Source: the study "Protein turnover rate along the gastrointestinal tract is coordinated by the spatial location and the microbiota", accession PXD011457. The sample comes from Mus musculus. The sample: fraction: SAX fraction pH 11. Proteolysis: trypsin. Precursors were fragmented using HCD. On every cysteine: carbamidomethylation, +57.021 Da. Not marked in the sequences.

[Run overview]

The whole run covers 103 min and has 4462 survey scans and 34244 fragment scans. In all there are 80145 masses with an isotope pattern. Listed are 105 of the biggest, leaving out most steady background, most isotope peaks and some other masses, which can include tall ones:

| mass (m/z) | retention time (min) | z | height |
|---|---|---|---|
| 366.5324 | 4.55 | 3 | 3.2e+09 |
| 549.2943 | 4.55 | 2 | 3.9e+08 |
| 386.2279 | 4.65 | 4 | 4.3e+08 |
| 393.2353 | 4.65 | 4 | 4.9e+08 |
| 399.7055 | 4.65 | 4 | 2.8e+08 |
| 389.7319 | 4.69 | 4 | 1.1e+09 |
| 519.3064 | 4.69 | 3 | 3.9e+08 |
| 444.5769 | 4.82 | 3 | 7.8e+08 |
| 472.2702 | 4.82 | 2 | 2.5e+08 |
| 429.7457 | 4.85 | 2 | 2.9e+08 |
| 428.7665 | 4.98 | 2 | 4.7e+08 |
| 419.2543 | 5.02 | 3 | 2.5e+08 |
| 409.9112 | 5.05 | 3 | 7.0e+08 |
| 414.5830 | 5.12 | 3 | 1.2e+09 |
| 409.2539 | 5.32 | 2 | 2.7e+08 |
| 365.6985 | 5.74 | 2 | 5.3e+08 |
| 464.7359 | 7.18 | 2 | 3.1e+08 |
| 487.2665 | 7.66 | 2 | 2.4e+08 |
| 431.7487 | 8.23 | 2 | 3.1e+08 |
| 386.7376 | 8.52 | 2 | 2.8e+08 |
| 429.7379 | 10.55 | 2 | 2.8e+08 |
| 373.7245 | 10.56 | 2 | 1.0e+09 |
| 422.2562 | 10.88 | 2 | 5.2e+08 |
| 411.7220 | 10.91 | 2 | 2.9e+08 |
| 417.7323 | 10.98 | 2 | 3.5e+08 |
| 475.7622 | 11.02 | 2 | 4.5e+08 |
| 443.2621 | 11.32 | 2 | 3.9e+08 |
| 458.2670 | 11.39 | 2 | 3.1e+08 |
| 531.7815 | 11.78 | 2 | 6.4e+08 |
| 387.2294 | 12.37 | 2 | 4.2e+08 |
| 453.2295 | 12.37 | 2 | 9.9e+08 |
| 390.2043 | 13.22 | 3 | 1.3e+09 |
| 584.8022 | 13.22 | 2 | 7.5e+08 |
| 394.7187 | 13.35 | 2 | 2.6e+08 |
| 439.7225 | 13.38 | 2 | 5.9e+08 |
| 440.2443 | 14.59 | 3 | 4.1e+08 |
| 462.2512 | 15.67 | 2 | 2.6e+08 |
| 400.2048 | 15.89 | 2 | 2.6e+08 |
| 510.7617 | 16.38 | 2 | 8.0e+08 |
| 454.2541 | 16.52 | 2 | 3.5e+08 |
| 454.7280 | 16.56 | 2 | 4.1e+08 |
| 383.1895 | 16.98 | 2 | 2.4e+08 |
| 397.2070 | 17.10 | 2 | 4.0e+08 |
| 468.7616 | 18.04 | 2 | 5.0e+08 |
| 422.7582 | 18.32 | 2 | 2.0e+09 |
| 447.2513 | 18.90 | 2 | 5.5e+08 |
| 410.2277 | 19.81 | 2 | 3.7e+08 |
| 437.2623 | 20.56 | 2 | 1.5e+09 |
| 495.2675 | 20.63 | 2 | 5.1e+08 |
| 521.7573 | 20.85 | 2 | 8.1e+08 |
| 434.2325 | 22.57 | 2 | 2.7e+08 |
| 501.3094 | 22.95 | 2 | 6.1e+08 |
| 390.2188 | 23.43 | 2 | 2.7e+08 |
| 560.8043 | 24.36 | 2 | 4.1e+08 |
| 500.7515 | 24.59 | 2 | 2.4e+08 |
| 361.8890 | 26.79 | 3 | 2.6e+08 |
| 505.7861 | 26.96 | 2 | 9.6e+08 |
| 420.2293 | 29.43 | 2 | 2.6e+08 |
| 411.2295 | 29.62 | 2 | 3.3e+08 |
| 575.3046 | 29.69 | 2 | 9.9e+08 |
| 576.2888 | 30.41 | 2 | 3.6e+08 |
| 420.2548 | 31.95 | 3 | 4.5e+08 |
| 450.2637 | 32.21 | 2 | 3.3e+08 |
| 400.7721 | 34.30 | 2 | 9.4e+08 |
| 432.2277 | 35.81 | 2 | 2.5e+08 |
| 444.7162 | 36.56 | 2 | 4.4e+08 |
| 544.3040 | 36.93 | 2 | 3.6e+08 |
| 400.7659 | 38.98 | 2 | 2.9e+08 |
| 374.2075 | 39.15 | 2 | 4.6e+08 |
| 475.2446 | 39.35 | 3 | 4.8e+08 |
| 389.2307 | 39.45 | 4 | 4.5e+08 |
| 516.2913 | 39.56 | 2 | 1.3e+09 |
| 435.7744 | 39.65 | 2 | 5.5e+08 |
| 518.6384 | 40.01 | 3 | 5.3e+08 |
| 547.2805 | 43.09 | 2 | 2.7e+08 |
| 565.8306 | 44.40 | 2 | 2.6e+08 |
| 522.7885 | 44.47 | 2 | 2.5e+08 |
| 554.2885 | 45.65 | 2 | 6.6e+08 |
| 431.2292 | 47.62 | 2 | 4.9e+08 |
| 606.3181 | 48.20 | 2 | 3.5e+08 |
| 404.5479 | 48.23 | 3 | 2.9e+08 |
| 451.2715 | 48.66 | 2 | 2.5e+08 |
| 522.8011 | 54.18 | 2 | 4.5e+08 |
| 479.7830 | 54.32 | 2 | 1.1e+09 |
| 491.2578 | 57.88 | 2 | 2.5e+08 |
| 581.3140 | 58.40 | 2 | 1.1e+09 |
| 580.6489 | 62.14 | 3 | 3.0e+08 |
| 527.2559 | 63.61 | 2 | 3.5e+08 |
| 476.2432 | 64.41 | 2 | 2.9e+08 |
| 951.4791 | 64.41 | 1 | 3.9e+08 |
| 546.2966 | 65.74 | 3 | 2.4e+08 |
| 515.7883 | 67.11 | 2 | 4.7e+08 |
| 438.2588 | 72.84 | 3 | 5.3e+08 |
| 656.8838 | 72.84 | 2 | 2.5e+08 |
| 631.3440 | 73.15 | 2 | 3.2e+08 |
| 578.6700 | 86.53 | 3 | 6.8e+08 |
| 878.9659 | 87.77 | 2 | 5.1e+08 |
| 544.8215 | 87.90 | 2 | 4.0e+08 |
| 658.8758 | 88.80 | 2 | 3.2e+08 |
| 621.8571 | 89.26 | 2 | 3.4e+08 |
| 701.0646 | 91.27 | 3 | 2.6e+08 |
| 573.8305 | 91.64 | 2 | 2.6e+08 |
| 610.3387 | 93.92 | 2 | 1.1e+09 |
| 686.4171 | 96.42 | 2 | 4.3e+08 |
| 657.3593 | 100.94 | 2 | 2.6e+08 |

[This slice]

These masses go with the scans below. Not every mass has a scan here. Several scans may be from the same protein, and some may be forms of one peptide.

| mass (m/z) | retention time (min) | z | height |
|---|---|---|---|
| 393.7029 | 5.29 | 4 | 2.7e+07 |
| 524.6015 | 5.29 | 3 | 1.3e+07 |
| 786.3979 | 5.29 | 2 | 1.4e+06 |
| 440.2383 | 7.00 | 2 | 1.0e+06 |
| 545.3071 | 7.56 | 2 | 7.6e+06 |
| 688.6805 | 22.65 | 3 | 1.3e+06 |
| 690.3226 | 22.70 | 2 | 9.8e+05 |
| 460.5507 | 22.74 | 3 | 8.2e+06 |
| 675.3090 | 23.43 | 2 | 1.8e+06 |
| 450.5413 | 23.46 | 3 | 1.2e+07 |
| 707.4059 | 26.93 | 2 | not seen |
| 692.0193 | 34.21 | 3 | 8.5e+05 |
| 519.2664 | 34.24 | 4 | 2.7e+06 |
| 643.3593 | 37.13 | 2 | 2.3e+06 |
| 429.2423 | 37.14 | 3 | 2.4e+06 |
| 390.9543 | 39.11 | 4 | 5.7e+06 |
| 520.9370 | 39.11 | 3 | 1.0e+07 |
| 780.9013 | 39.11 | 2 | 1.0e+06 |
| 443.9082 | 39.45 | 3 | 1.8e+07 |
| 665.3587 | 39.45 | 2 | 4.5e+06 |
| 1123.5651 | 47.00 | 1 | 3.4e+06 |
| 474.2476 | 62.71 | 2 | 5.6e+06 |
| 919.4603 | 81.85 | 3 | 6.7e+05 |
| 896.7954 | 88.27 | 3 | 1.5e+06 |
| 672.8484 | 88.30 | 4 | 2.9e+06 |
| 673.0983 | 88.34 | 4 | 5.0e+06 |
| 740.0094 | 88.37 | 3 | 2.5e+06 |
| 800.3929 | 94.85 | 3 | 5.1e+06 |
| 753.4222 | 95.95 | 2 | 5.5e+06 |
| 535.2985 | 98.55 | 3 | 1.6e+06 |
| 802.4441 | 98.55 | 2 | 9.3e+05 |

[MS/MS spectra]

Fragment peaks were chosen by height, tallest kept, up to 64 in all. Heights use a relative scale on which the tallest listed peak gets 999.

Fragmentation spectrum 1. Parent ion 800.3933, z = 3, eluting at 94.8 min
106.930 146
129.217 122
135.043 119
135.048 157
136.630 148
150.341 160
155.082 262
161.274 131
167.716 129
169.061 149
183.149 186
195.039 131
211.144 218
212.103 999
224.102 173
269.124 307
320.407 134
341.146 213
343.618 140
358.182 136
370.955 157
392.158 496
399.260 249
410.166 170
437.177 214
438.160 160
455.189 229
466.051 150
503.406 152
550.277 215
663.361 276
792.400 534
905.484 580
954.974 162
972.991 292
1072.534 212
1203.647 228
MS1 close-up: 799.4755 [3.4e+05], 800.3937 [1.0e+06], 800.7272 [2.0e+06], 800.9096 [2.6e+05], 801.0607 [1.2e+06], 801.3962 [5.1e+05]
Matched peaks: 550.277 -> y4, 663.361 -> y5, 792.400 -> y6, 905.484 -> y7, 1203.647 -> y10, 972.991 -> y17²⁺, 341.146 -> b4, 455.189 -> b5, 169.061 -> b2-H2O, 437.177 -> b5-H2O, 438.160 -> b5-NH3, 212.103 -> internal-GGP, 269.124 -> internal-GPN
ID: EGGPNPENNSSLANILELCRSK
Assignment confidence: 90%

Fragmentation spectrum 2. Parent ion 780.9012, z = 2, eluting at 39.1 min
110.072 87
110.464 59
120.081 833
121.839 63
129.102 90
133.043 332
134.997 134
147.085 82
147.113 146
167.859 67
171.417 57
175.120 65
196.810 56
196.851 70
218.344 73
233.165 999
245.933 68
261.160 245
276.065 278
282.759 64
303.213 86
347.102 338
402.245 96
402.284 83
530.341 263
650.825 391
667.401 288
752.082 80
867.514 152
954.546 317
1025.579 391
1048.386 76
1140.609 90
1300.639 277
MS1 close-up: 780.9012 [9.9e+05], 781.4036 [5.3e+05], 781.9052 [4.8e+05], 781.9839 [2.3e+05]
Matched peaks: 147.113 -> y1, 303.213 -> y2, 402.284 -> y3, 530.341 -> y4, 667.401 -> y5, 867.514 -> y7, 954.546 -> y8, 1025.579 -> y9, 1140.609 -> y10, 1300.639 -> y11, 650.825 -> y11²⁺, 261.160 -> b2, 129.102 -> y1-H2O, 233.165 -> a2, 276.065 -> internal-CD, 347.102 -> internal-CDA, 110.072 -> immonium H, 120.081 -> immonium F, 133.043 -> immonium C(cam)
ID: FICDASSLHQVRK
Assignment confidence: 99%

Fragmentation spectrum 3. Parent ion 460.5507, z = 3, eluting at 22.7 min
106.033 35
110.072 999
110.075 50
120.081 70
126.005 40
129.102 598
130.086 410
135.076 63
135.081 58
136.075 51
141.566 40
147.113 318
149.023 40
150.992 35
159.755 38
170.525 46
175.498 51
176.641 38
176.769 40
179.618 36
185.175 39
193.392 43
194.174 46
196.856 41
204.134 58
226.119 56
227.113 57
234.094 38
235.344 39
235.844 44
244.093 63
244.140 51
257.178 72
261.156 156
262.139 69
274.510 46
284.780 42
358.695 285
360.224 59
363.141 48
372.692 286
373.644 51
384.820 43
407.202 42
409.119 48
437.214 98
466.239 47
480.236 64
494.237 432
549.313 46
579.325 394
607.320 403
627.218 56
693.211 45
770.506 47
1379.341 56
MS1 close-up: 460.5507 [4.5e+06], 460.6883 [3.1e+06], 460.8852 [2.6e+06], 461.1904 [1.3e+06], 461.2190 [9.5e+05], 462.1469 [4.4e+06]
Matched peaks: 147.113 -> y1, 262.139 -> y2, 244.140 -> b2, 407.202 -> b3, 494.237 -> b4, 607.320 -> b5, 372.692 -> b6²⁺, 437.214 -> b7²⁺, 129.102 -> y1-H2O, 130.086 -> y1-NH3, 227.113 -> b2-NH3, 466.239 -> a4, 579.325 -> a5, 244.093 -> internal-EN, 110.072 -> immonium H, 136.075 -> immonium Y
ID: SRYSLHENMDK
Assignment confidence: 99%

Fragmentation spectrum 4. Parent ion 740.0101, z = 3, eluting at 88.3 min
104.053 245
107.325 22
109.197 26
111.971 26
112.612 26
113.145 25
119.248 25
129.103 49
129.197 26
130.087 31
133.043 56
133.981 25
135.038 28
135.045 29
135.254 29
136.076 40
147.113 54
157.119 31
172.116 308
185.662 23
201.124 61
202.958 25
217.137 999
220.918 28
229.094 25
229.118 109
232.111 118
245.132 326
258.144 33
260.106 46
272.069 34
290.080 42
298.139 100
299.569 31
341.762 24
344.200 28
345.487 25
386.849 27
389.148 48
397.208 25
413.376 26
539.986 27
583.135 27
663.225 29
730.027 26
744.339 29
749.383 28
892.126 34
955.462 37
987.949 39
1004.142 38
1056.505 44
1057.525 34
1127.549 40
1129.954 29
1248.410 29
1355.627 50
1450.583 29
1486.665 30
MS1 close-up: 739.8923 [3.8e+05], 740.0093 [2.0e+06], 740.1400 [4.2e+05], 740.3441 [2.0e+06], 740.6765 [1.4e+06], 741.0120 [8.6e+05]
Matched peaks: 147.113 -> y1, 955.462 -> y7, 1056.505 -> y8, 1127.549 -> y9, 1355.627 -> y11, 1486.665 -> y12, 245.132 -> b2, 344.200 -> b3, 129.103 -> y1-H2O, 130.087 -> y1-NH3, 258.144 -> y2-H2O, 217.137 -> a2, 201.124 -> internal-VE-CO, 229.094 -> internal-NN, 229.118 -> internal-VE, 232.111 -> internal-CV-CO, 260.106 -> internal-CV, 272.069 -> internal-EC-H2O, 290.080 -> internal-EC, 389.148 -> internal-VEC, 104.053 -> immonium M, 133.043 -> immonium C(cam), 136.076 -> immonium Y
ID: MIVECVMNNATCTRVYEK
Assignment confidence: 90%

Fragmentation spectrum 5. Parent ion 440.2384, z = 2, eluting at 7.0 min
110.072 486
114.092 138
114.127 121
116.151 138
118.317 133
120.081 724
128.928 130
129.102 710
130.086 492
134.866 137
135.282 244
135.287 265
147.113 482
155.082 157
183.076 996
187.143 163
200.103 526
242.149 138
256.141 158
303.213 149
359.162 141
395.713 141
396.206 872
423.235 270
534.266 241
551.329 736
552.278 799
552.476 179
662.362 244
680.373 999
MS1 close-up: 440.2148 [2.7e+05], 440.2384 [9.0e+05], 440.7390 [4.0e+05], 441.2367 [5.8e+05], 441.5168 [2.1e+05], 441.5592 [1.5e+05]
Matched peaks: 147.113 -> y1, 303.213 -> y2, 551.329 -> y4, 680.373 -> y5, 200.103 -> b2, 129.102 -> y1-H2O, 130.086 -> y1-NH3, 662.362 -> y5-H2O, 395.713 -> y6-H2O²⁺, 396.206 -> y6-NH3²⁺, 183.076 -> b2-NH3, 534.266 -> internal-ETFR, 120.081 -> immonium F
ID: AQETFRK
Assignment confidence: 75%

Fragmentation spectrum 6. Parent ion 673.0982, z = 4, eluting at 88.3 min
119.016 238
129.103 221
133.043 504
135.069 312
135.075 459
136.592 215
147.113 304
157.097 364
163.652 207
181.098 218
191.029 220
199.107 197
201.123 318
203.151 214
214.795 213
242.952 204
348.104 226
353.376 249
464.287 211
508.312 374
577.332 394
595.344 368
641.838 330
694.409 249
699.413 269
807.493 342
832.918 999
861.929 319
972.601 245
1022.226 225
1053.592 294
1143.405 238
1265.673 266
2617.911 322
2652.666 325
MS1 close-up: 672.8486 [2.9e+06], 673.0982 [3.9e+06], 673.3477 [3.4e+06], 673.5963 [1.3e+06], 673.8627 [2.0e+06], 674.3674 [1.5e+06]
Matched peaks: 147.113 -> y1, 1053.592 -> y9, 641.838 -> y12²⁺, 832.918 -> y16²⁺, 595.344 -> b6, 694.409 -> b7, 807.493 -> b8, 129.103 -> y1-H2O, 577.332 -> b6-H2O, 157.097 -> a2, 508.312 -> internal-PPTVL, 133.043 -> immonium C(cam)
ID: SPPTVLVICGPGNNGGDGLVCARHLK via the M+1 peak
Assignment confidence: 90%

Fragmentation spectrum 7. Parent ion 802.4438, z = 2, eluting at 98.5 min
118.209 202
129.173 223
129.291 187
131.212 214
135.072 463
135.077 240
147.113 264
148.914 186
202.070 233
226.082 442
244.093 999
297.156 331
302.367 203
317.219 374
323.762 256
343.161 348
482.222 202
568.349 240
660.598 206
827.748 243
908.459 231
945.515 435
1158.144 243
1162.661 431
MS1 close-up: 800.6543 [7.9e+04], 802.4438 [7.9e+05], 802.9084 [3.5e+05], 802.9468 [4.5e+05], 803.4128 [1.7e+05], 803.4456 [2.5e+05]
Matched peaks: 147.113 -> y1, 317.219 -> y3, 1162.661 -> y10, 244.093 -> b2, 343.161 -> b3, 945.515 -> b8, 226.082 -> b2-H2O
ID: ENVVSLFRQVDGLK
Assignment confidence: 90%

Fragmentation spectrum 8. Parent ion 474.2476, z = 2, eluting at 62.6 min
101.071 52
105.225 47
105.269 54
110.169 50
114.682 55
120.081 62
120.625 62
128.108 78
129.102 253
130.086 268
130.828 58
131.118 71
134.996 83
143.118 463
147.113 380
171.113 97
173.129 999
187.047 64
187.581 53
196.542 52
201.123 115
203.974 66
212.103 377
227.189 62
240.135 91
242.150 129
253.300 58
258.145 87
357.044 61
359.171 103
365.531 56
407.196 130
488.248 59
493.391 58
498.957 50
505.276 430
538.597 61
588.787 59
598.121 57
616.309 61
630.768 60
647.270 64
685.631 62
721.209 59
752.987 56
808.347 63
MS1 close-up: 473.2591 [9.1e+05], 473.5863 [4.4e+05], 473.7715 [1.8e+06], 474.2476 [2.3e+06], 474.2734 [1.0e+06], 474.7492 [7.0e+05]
Matched peaks: none made
ID: no reliable match

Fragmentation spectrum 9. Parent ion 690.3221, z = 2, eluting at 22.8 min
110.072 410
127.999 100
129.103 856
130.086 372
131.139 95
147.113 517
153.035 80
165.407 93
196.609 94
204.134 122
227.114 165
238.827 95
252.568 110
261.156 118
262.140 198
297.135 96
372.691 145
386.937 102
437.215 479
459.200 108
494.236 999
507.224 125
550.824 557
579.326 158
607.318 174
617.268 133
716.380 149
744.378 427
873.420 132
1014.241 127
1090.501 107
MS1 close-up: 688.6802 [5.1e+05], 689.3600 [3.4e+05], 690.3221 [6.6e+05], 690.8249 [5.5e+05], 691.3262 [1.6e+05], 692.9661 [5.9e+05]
Same neutral mass as scan 3, at another charge and at about the same time. Recurring here: scan 3's b4, b5, b6²⁺, b7²⁺, y1 and y2.
Matched peaks: 147.113 -> y1, 262.140 -> y2, 507.224 -> y4, 494.236 -> b4, 607.318 -> b5, 744.378 -> b6, 372.691 -> b6²⁺, 873.420 -> b7, 437.215 -> b7²⁺, 617.268 -> b10²⁺, 129.103 -> y1-H2O, 130.086 -> y1-NH3, 227.114 -> b2-NH3, 579.326 -> a5, 716.380 -> a6, 110.072 -> immonium H
ID: SRYSLHENMDK
Assignment confidence: 99%

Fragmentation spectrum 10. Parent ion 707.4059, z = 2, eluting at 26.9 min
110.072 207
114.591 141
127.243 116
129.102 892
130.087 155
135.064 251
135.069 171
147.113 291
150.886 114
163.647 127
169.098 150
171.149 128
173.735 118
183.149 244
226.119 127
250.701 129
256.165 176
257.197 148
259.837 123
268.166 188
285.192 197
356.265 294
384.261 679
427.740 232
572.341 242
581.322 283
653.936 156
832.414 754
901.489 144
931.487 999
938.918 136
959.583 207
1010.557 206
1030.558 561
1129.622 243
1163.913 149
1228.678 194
Matched peaks: 147.113 -> y1, 832.414 -> y7, 931.487 -> y8, 1030.558 -> y9, 1129.622 -> y10, 1228.678 -> y11, 285.192 -> b3, 384.261 -> b4, 129.102 -> y1-H2O, 130.087 -> y1-NH3, 169.098 -> b2-NH3, 268.166 -> b3-NH3, 257.197 -> a3, 356.265 -> a4, 256.165 -> internal-GVV
ID: KGVVVVGVEDREK
Assignment confidence: 99%

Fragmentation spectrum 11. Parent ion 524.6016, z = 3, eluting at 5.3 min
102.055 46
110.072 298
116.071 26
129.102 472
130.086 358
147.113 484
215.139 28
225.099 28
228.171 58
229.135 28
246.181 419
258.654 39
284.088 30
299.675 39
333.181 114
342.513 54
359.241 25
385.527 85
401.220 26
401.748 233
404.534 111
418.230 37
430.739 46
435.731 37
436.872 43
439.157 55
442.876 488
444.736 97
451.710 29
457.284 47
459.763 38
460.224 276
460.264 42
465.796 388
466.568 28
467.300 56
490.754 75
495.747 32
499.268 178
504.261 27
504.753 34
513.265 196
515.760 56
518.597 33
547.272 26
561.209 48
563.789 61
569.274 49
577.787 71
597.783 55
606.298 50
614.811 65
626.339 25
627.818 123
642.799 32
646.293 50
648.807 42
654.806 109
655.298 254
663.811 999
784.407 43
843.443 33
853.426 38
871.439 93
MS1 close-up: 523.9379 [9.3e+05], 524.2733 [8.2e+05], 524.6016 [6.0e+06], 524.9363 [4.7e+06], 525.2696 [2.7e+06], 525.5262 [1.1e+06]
Matched peaks: 147.113 -> y1, 246.181 -> y2, 418.230 -> y4, 547.272 -> y5, 229.135 -> b4²⁺, 401.220 -> b8²⁺, 444.736 -> b9²⁺, 513.265 -> b10²⁺, 577.787 -> b11²⁺, 606.298 -> b12²⁺, 663.811 -> b13²⁺, 129.102 -> y1-H2O, 130.086 -> y1-NH3, 228.171 -> y2-H2O, 626.339 -> b6-NH3, 784.407 -> b8-NH3, 871.439 -> b9-NH3, 435.731 -> b9-H2O²⁺, 504.261 -> b10-H2O²⁺, 504.753 -> b10-NH3²⁺, 569.274 -> b11-NH3²⁺, 597.783 -> b12-NH3²⁺, 654.806 -> b13-H2O²⁺, 655.298 -> b13-NH3²⁺, 518.597 -> precursor-H2O³⁺, 225.099 -> internal-SH, 439.157 -> internal-HEGD, 102.055 -> immonium E, 110.072 -> immonium H
ID: GSRRSVSASHEGDVK
Assignment confidence: 99%

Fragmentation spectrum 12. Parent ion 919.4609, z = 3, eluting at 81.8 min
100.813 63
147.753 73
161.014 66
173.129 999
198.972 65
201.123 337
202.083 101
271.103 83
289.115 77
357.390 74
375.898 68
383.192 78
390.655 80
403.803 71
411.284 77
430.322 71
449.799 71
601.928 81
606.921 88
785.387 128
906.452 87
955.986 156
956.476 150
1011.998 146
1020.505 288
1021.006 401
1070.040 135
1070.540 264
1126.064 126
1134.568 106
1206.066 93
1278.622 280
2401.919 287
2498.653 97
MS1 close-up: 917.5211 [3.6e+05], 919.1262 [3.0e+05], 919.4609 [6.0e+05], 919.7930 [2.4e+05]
Matched peaks: 785.387 -> y13²⁺, 906.452 -> y15²⁺, 955.986 -> y16²⁺, 1020.505 -> y17²⁺, 1070.040 -> y18²⁺, 201.123 -> b2, 1011.998 -> y17-NH3²⁺, 173.129 -> a2, 202.083 -> internal-SN, 271.103 -> internal-SNS-H2O, 289.115 -> internal-SNS, 1021.006 -> y17²⁺ iso1, 1070.540 -> y18²⁺ iso1
ID: SISNSQVEVLENCGHSVVMERPRK via the M+1 peak
Assignment confidence: 80%

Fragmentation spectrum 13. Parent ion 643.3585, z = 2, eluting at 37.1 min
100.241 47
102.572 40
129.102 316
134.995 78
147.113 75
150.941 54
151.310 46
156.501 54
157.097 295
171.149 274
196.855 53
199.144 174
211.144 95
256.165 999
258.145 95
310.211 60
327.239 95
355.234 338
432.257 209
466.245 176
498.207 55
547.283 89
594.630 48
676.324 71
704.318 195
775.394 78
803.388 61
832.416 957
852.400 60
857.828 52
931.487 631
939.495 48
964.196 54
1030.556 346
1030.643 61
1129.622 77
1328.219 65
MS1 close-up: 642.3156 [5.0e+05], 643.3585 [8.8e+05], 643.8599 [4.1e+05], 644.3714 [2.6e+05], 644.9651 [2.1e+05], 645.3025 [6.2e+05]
Relative to scan 10, the neutral mass is about 128.09 Da lighter. Recurring here: that scan's y1, y7, y8, y9 and y10. Shifted by that mass: that scan's b3 to 157.097 (b2 here), b4 to 256.165 (b3 here).
Matched peaks: 147.113 -> y1, 432.257 -> y3, 547.283 -> y4, 676.324 -> y5, 775.394 -> y6, 832.416 -> y7, 931.487 -> y8, 466.245 -> y8²⁺, 1030.556 -> y9, 1129.622 -> y10, 157.097 -> b2, 256.165 -> b3, 355.234 -> b4, 258.145 -> y2-H2O, 129.102 -> a2, 327.239 -> a4, 171.149 -> internal-VV-CO, 199.144 -> internal-VV
ID: GVVVVGVEDREK
Assignment confidence: 99%

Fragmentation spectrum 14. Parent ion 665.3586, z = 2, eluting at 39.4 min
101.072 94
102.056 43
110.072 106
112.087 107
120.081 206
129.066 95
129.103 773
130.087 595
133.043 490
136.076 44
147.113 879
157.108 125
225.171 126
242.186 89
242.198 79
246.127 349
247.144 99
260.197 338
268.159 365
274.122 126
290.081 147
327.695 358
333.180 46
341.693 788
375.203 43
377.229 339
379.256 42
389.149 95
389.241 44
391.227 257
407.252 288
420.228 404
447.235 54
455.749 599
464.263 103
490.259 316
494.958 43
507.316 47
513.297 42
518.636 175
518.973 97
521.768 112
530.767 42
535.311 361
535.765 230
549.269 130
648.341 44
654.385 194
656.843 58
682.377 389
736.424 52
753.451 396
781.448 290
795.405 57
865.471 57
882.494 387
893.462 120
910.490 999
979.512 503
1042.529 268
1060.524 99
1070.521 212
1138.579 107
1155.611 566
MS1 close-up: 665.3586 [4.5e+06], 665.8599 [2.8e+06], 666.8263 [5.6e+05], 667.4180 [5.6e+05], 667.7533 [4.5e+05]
Matched peaks: 147.113 -> y1, 260.197 -> y2, 420.228 -> y3, 549.269 -> y4, 648.341 -> y5, 795.405 -> y6, 1060.524 -> y8, 530.767 -> y8²⁺, 407.252 -> b3, 535.311 -> b4, 682.377 -> b5, 341.693 -> b5²⁺, 781.448 -> b6, 391.227 -> b6²⁺, 910.490 -> b7, 455.749 -> b7²⁺, 1070.521 -> b8, 535.765 -> b8²⁺, 129.103 -> y1-H2O, 130.087 -> y1-NH3, 242.186 -> y2-H2O, 389.241 -> b3-H2O, 333.180 -> b5-NH3²⁺, 893.462 -> b7-NH3, 447.235 -> b7-NH3²⁺, 242.198 -> a2, 379.256 -> a3, 507.316 -> a4, 654.385 -> a5, 753.451 -> a6, 882.494 -> a7, 1042.529 -> a8, 656.843 -> precursor-NH3²⁺, 246.127 -> internal-CL-CO, 247.144 -> internal-FV, 274.122 -> internal-CL, 290.081 -> internal-EC, 375.203 -> internal-QFV, 389.149 -> internal-VEC, 101.072 -> immonium Q, 102.056 -> immonium E, 110.072 -> immonium H, 112.087 -> immonium R-NH3, 120.081 -> immonium F, 133.043 -> immonium C(cam)
ID: RIHQFVECLK
Assignment confidence: 99%

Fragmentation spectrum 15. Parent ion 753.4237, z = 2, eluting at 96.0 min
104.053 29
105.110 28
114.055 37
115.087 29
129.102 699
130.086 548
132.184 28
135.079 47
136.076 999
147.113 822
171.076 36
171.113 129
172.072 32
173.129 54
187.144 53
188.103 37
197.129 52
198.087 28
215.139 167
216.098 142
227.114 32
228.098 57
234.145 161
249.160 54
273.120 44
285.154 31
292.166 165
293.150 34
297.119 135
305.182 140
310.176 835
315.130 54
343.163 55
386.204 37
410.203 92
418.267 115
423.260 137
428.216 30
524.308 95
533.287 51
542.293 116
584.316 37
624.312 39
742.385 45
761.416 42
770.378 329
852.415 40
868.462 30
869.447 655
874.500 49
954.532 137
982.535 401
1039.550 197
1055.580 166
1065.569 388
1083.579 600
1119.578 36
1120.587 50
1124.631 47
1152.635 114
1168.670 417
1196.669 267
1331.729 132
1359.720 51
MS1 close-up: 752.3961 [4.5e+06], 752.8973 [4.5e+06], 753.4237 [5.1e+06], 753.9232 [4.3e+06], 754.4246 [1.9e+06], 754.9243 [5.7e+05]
Matched peaks: 147.113 -> y1, 310.176 -> y2, 423.260 -> y3, 524.308 -> y4, 114.055 -> b1, 228.098 -> b2, 315.130 -> b3, 428.216 -> b4, 584.316 -> b5, 770.378 -> b7, 869.447 -> b8, 982.535 -> b9, 1083.579 -> b10, 542.293 -> b10²⁺, 1196.669 -> b11, 1359.720 -> b12, 129.102 -> y1-H2O, 130.086 -> y1-NH3, 292.166 -> y2-H2O, 293.150 -> y2-NH3, 297.119 -> b3-H2O, 410.203 -> b4-H2O, 624.312 -> b6-NH3, 852.415 -> b8-NH3, 1065.569 -> b10-H2O, 533.287 -> b10-H2O²⁺, 742.385 -> a7, 954.532 -> a9, 1055.580 -> a10, 1168.670 -> a11, 1331.729 -> a12, 187.144 -> internal-LT-CO, 197.129 -> internal-LT-H2O, 215.139 -> internal-LT, 136.076 -> immonium Y
ID: [Acetyl]-ANSLRGEVLTLYK
Assignment confidence: 99%
Probably co-isolated: IGNTGGMLDNILASK, 2+, precursor 752.40. Ions: 171.113 -> b2, 234.145 -> y2, 285.154 -> b3, 305.182 -> y3, 386.204 -> b4, 418.267 -> y4

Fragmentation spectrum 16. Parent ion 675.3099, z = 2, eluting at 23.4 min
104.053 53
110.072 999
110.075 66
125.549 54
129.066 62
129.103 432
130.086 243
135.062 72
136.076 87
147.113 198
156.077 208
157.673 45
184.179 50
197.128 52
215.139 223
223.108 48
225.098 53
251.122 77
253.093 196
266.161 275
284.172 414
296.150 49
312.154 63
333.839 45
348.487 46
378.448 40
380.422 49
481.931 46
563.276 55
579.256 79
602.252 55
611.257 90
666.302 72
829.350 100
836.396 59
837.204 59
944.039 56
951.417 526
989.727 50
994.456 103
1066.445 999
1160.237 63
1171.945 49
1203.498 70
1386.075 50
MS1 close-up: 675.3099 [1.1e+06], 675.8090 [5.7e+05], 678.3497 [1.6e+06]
Matched peaks: 147.113 -> y1, 284.172 -> y2, 563.276 -> b4, 836.396 -> b6, 951.417 -> b7, 1066.445 -> b8, 1203.498 -> b9, 602.252 -> b9²⁺, 129.103 -> y1-H2O, 130.086 -> y1-NH3, 266.161 -> y2-H2O, 251.122 -> a2, 666.302 -> precursor-H2O²⁺, 225.098 -> internal-DH-CO, 253.093 -> internal-DH, 104.053 -> immonium M, 110.072 -> immonium H
ID: MFQRCLDDHK
Assignment confidence: 98%

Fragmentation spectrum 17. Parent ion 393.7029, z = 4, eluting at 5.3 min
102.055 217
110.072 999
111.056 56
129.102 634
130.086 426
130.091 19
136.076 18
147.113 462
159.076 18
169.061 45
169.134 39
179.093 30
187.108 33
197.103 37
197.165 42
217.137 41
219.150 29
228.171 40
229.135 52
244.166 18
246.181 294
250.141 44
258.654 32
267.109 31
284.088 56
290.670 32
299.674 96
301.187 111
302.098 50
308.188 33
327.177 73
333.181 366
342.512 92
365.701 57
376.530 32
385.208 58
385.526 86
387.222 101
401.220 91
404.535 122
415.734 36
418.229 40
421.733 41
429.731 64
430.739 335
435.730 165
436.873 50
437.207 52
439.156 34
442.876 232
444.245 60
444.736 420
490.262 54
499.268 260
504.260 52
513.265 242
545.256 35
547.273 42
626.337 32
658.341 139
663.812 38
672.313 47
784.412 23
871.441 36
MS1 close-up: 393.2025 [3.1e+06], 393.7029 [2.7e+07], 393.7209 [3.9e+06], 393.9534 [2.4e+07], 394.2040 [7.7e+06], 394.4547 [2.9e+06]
Same neutral mass as scan 11, in a different charge state and at about the same time. Recurring here: that scan's b8²⁺, b9²⁺, b10²⁺, b13²⁺, y1, y2, y4 and y5.
Matched peaks: 147.113 -> y1, 246.181 -> y2, 418.229 -> y4, 547.273 -> y5, 229.135 -> b4²⁺, 365.701 -> b7²⁺, 401.220 -> b8²⁺, 444.736 -> b9²⁺, 513.265 -> b10²⁺, 342.512 -> b10³⁺, 385.526 -> b11³⁺, 404.535 -> b12³⁺, 663.812 -> b13²⁺, 442.876 -> b13³⁺, 129.102 -> y1-H2O, 130.086 -> y1-NH3, 228.171 -> y2-H2O, 626.337 -> b6-NH3, 784.412 -> b8-NH3, 871.441 -> b9-NH3, 435.730 -> b9-H2O²⁺, 504.260 -> b10-H2O²⁺, 159.076 -> internal-SA, 187.108 -> internal-SV, 267.109 -> internal-HE, 284.088 -> internal-EGD-H2O, 302.098 -> internal-EGD, 439.156 -> internal-HEGD, 102.055 -> immonium E, 110.072 -> immonium H
ID: GSRRSVSASHEGDVK
Assignment confidence: 99%

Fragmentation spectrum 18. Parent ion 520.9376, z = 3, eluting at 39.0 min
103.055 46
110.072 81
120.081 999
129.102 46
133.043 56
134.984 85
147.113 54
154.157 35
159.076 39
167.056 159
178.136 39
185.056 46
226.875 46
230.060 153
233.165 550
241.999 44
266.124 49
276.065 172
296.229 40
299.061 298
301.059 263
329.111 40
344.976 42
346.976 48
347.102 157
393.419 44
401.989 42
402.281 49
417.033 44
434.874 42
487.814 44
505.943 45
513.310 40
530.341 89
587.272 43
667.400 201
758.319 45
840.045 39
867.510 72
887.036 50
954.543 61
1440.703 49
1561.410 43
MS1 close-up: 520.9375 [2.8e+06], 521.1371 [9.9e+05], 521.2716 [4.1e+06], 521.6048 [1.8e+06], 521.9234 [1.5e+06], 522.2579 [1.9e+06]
Same neutral mass as scan 2, at another charge and at about the same time. Shared peaks include that scan's y1, y3, y4, y5, y7 and y8.
Matched peaks: 147.113 -> y1, 402.281 -> y3, 530.341 -> y4, 667.400 -> y5, 867.510 -> y7, 954.543 -> y8, 129.102 -> y1-H2O, 513.310 -> y4-NH3, 233.165 -> a2, 159.076 -> internal-AS, 266.124 -> internal-HQ, 276.065 -> internal-CD, 347.102 -> internal-CDA, 110.072 -> immonium H, 120.081 -> immonium F, 133.043 -> immonium C(cam)
ID: FICDASSLHQVRK
Assignment confidence: 99%

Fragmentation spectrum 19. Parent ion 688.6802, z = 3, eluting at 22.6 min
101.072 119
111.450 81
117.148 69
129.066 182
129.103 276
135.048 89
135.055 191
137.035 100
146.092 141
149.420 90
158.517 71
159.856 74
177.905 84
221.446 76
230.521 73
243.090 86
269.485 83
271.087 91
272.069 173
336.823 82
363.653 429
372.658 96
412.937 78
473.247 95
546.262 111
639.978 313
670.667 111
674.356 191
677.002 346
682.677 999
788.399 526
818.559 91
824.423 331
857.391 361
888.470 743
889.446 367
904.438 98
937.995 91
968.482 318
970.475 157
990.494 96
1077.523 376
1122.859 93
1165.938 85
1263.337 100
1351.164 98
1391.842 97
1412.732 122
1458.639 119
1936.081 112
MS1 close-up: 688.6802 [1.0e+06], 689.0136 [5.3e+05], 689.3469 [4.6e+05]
Matched peaks: 674.356 -> y6, 788.399 -> y7, 889.446 -> y8, 990.494 -> y9, 1077.523 -> y10, 888.470 -> y17²⁺, 968.482 -> y18²⁺, 129.103 -> y1-H2O, 271.087 -> b2-H2O, 272.069 -> b2-NH3, 372.658 -> b7-NH3²⁺, 857.391 -> b8-NH3, 970.475 -> b9-NH3, 101.072 -> a1, 682.677 -> precursor-H2O³⁺
ID: QCGGTTRIISTTNGGQERK
Assignment confidence: 90%

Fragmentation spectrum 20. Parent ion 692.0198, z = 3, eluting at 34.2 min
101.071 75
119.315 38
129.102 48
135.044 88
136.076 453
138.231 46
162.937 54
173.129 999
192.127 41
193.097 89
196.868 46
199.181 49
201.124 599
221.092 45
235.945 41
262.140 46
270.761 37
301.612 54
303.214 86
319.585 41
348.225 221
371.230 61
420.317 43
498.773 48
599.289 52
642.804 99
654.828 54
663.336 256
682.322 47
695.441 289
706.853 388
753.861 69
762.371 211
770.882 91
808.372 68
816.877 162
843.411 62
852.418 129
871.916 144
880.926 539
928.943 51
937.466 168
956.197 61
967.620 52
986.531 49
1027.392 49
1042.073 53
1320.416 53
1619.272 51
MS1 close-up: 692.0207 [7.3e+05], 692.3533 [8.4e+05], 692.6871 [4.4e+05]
Matched peaks: 303.214 -> y2, 695.441 -> y5, 348.225 -> y5²⁺, 498.773 -> y8²⁺, 663.336 -> y13²⁺, 706.853 -> y14²⁺, 770.882 -> y15²⁺, 852.418 -> y16²⁺, 880.926 -> y17²⁺, 937.466 -> y18²⁺, 201.124 -> b2, 371.230 -> b4, 808.372 -> b17²⁺, 129.102 -> y1-H2O, 654.828 -> y13-NH3²⁺, 762.371 -> y15-NH3²⁺, 843.411 -> y16-H2O²⁺, 871.916 -> y17-H2O²⁺, 928.943 -> y18-NH3²⁺, 173.129 -> a2, 193.097 -> internal-GY-CO, 221.092 -> internal-GY, 101.071 -> immonium Q, 136.076 -> immonium Y
ID: SLLGYQSGGGSAGEDHVRRK
Assignment confidence: 99%

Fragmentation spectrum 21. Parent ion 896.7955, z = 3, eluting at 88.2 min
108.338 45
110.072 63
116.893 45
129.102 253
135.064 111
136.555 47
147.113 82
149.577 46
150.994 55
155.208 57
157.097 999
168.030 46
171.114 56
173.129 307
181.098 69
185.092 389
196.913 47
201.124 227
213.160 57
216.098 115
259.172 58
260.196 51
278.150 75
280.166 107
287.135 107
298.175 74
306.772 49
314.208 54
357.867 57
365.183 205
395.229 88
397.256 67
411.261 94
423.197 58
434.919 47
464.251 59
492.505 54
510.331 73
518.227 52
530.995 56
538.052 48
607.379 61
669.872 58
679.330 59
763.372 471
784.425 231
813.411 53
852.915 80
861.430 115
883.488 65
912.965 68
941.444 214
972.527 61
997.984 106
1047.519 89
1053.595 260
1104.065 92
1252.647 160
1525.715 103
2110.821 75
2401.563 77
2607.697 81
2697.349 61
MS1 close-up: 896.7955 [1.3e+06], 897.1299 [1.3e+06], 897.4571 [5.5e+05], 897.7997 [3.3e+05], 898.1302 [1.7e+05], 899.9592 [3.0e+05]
Matched peaks: 147.113 -> y1, 260.196 -> y2, 397.256 -> y3, 784.425 -> y6, 883.488 -> y7, 1053.595 -> y9, 861.430 -> y17²⁺, 941.444 -> y18²⁺, 997.984 -> y19²⁺, 1047.519 -> y20²⁺, 1104.065 -> y21²⁺, 1252.647 -> y24²⁺, 185.092 -> b2, 129.102 -> y1-H2O, 852.915 -> y17-NH3²⁺, 365.183 -> b4-H2O, 464.251 -> b5-H2O, 157.097 -> a2, 171.114 -> internal-GL, 173.129 -> internal-TV-CO, 201.124 -> internal-TV, 213.160 -> internal-VL, 280.166 -> internal-PTV-H2O, 298.175 -> internal-PTV, 314.208 -> internal-TVL, 395.229 -> internal-PPTV, 411.261 -> internal-PTVL, 510.331 -> internal-PTVLV, 607.379 -> internal-PPTVLV, 110.072 -> immonium H
ID: SPPTVLVICGPGNNGGDGLVCARHLK
Assignment confidence: 90%

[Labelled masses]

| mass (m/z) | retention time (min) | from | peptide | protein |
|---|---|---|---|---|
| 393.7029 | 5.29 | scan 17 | GSRRSVSASHEGDVK | Lbr |
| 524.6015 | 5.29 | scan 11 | GSRRSVSASHEGDVK | Lbr |
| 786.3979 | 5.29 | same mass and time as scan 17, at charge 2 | GSRRSVSASHEGDVK | Lbr |
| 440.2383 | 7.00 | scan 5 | AQETFRK (uncertain) | Ttc39b, if the peptide is right |
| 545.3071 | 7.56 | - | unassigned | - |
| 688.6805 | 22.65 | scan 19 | QCGGTTRIISTTNGGQERK | Maob |
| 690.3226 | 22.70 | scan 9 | SRYSLHENMDK | Abhd6 |
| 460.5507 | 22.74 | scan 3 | SRYSLHENMDK | Abhd6 |
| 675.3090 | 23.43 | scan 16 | MFQRCLDDHK | Psmd1 |
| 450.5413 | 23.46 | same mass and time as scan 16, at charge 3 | MFQRCLDDHK | Psmd1 |
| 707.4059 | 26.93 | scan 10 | KGVVVVGVEDREK | Taco1 |
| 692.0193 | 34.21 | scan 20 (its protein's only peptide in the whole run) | SLLGYQSGGGSAGEDHVRRK | Cyp20a1 (rests on one peptide) |
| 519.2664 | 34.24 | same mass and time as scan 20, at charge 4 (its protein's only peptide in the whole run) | SLLGYQSGGGSAGEDHVRRK | Cyp20a1 (rests on one peptide) |
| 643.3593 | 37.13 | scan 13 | GVVVVGVEDREK | Taco1 |
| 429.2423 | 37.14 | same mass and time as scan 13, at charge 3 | GVVVVGVEDREK | Taco1 |
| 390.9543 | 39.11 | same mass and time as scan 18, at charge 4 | FICDASSLHQVRK | Taco1 |
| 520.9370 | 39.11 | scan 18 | FICDASSLHQVRK | Taco1 |
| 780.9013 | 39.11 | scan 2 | FICDASSLHQVRK | Taco1 |
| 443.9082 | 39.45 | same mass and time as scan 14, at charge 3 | RIHQFVECLK | Abhd6 |
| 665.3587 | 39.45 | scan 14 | RIHQFVECLK | Abhd6 |
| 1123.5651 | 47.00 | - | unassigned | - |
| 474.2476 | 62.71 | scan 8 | unassigned | - |
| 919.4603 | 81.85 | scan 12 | SISNSQVEVLENCGHSVVMERPRK via the M+1 peak (uncertain) | Abhd6, if the peptide is right |
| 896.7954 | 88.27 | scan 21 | SPPTVLVICGPGNNGGDGLVCARHLK | Naxe |
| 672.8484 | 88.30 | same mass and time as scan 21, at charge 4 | SPPTVLVICGPGNNGGDGLVCARHLK | Naxe |
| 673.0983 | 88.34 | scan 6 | SPPTVLVICGPGNNGGDGLVCARHLK via the M+1 peak | Naxe |
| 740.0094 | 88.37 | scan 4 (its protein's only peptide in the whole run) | MIVECVMNNATCTRVYEK | Fabp5 (rests on one peptide) |
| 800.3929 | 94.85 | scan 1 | EGGPNPENNSSLANILELCRSK | Taco1 |
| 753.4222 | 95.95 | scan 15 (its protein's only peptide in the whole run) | [Acetyl]-ANSLRGEVLTLYK | Etfrf1 (rests on one peptide) |
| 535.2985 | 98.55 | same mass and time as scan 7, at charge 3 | ENVVSLFRQVDGLK | Ttc39b |
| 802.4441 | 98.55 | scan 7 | ENVVSLFRQVDGLK | Ttc39b |

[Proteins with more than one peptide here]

- Scans 1, 2, 10, 13 and 18: 4 peptides of Translational activator of cytochrome c oxidase 1 (Taco1, Q8K0Z7). These scans cover residues 91-112, 183-195 and 229-241 of its 294 residues.
- Scans 3, 9 and 14: 2 peptides of Monoacylglycerol lipase ABHD6 (Abhd6, Q8R2Y0). These scans cover residues 127-136 and 255-265 of its 336 residues. Scan 12 may belong here too.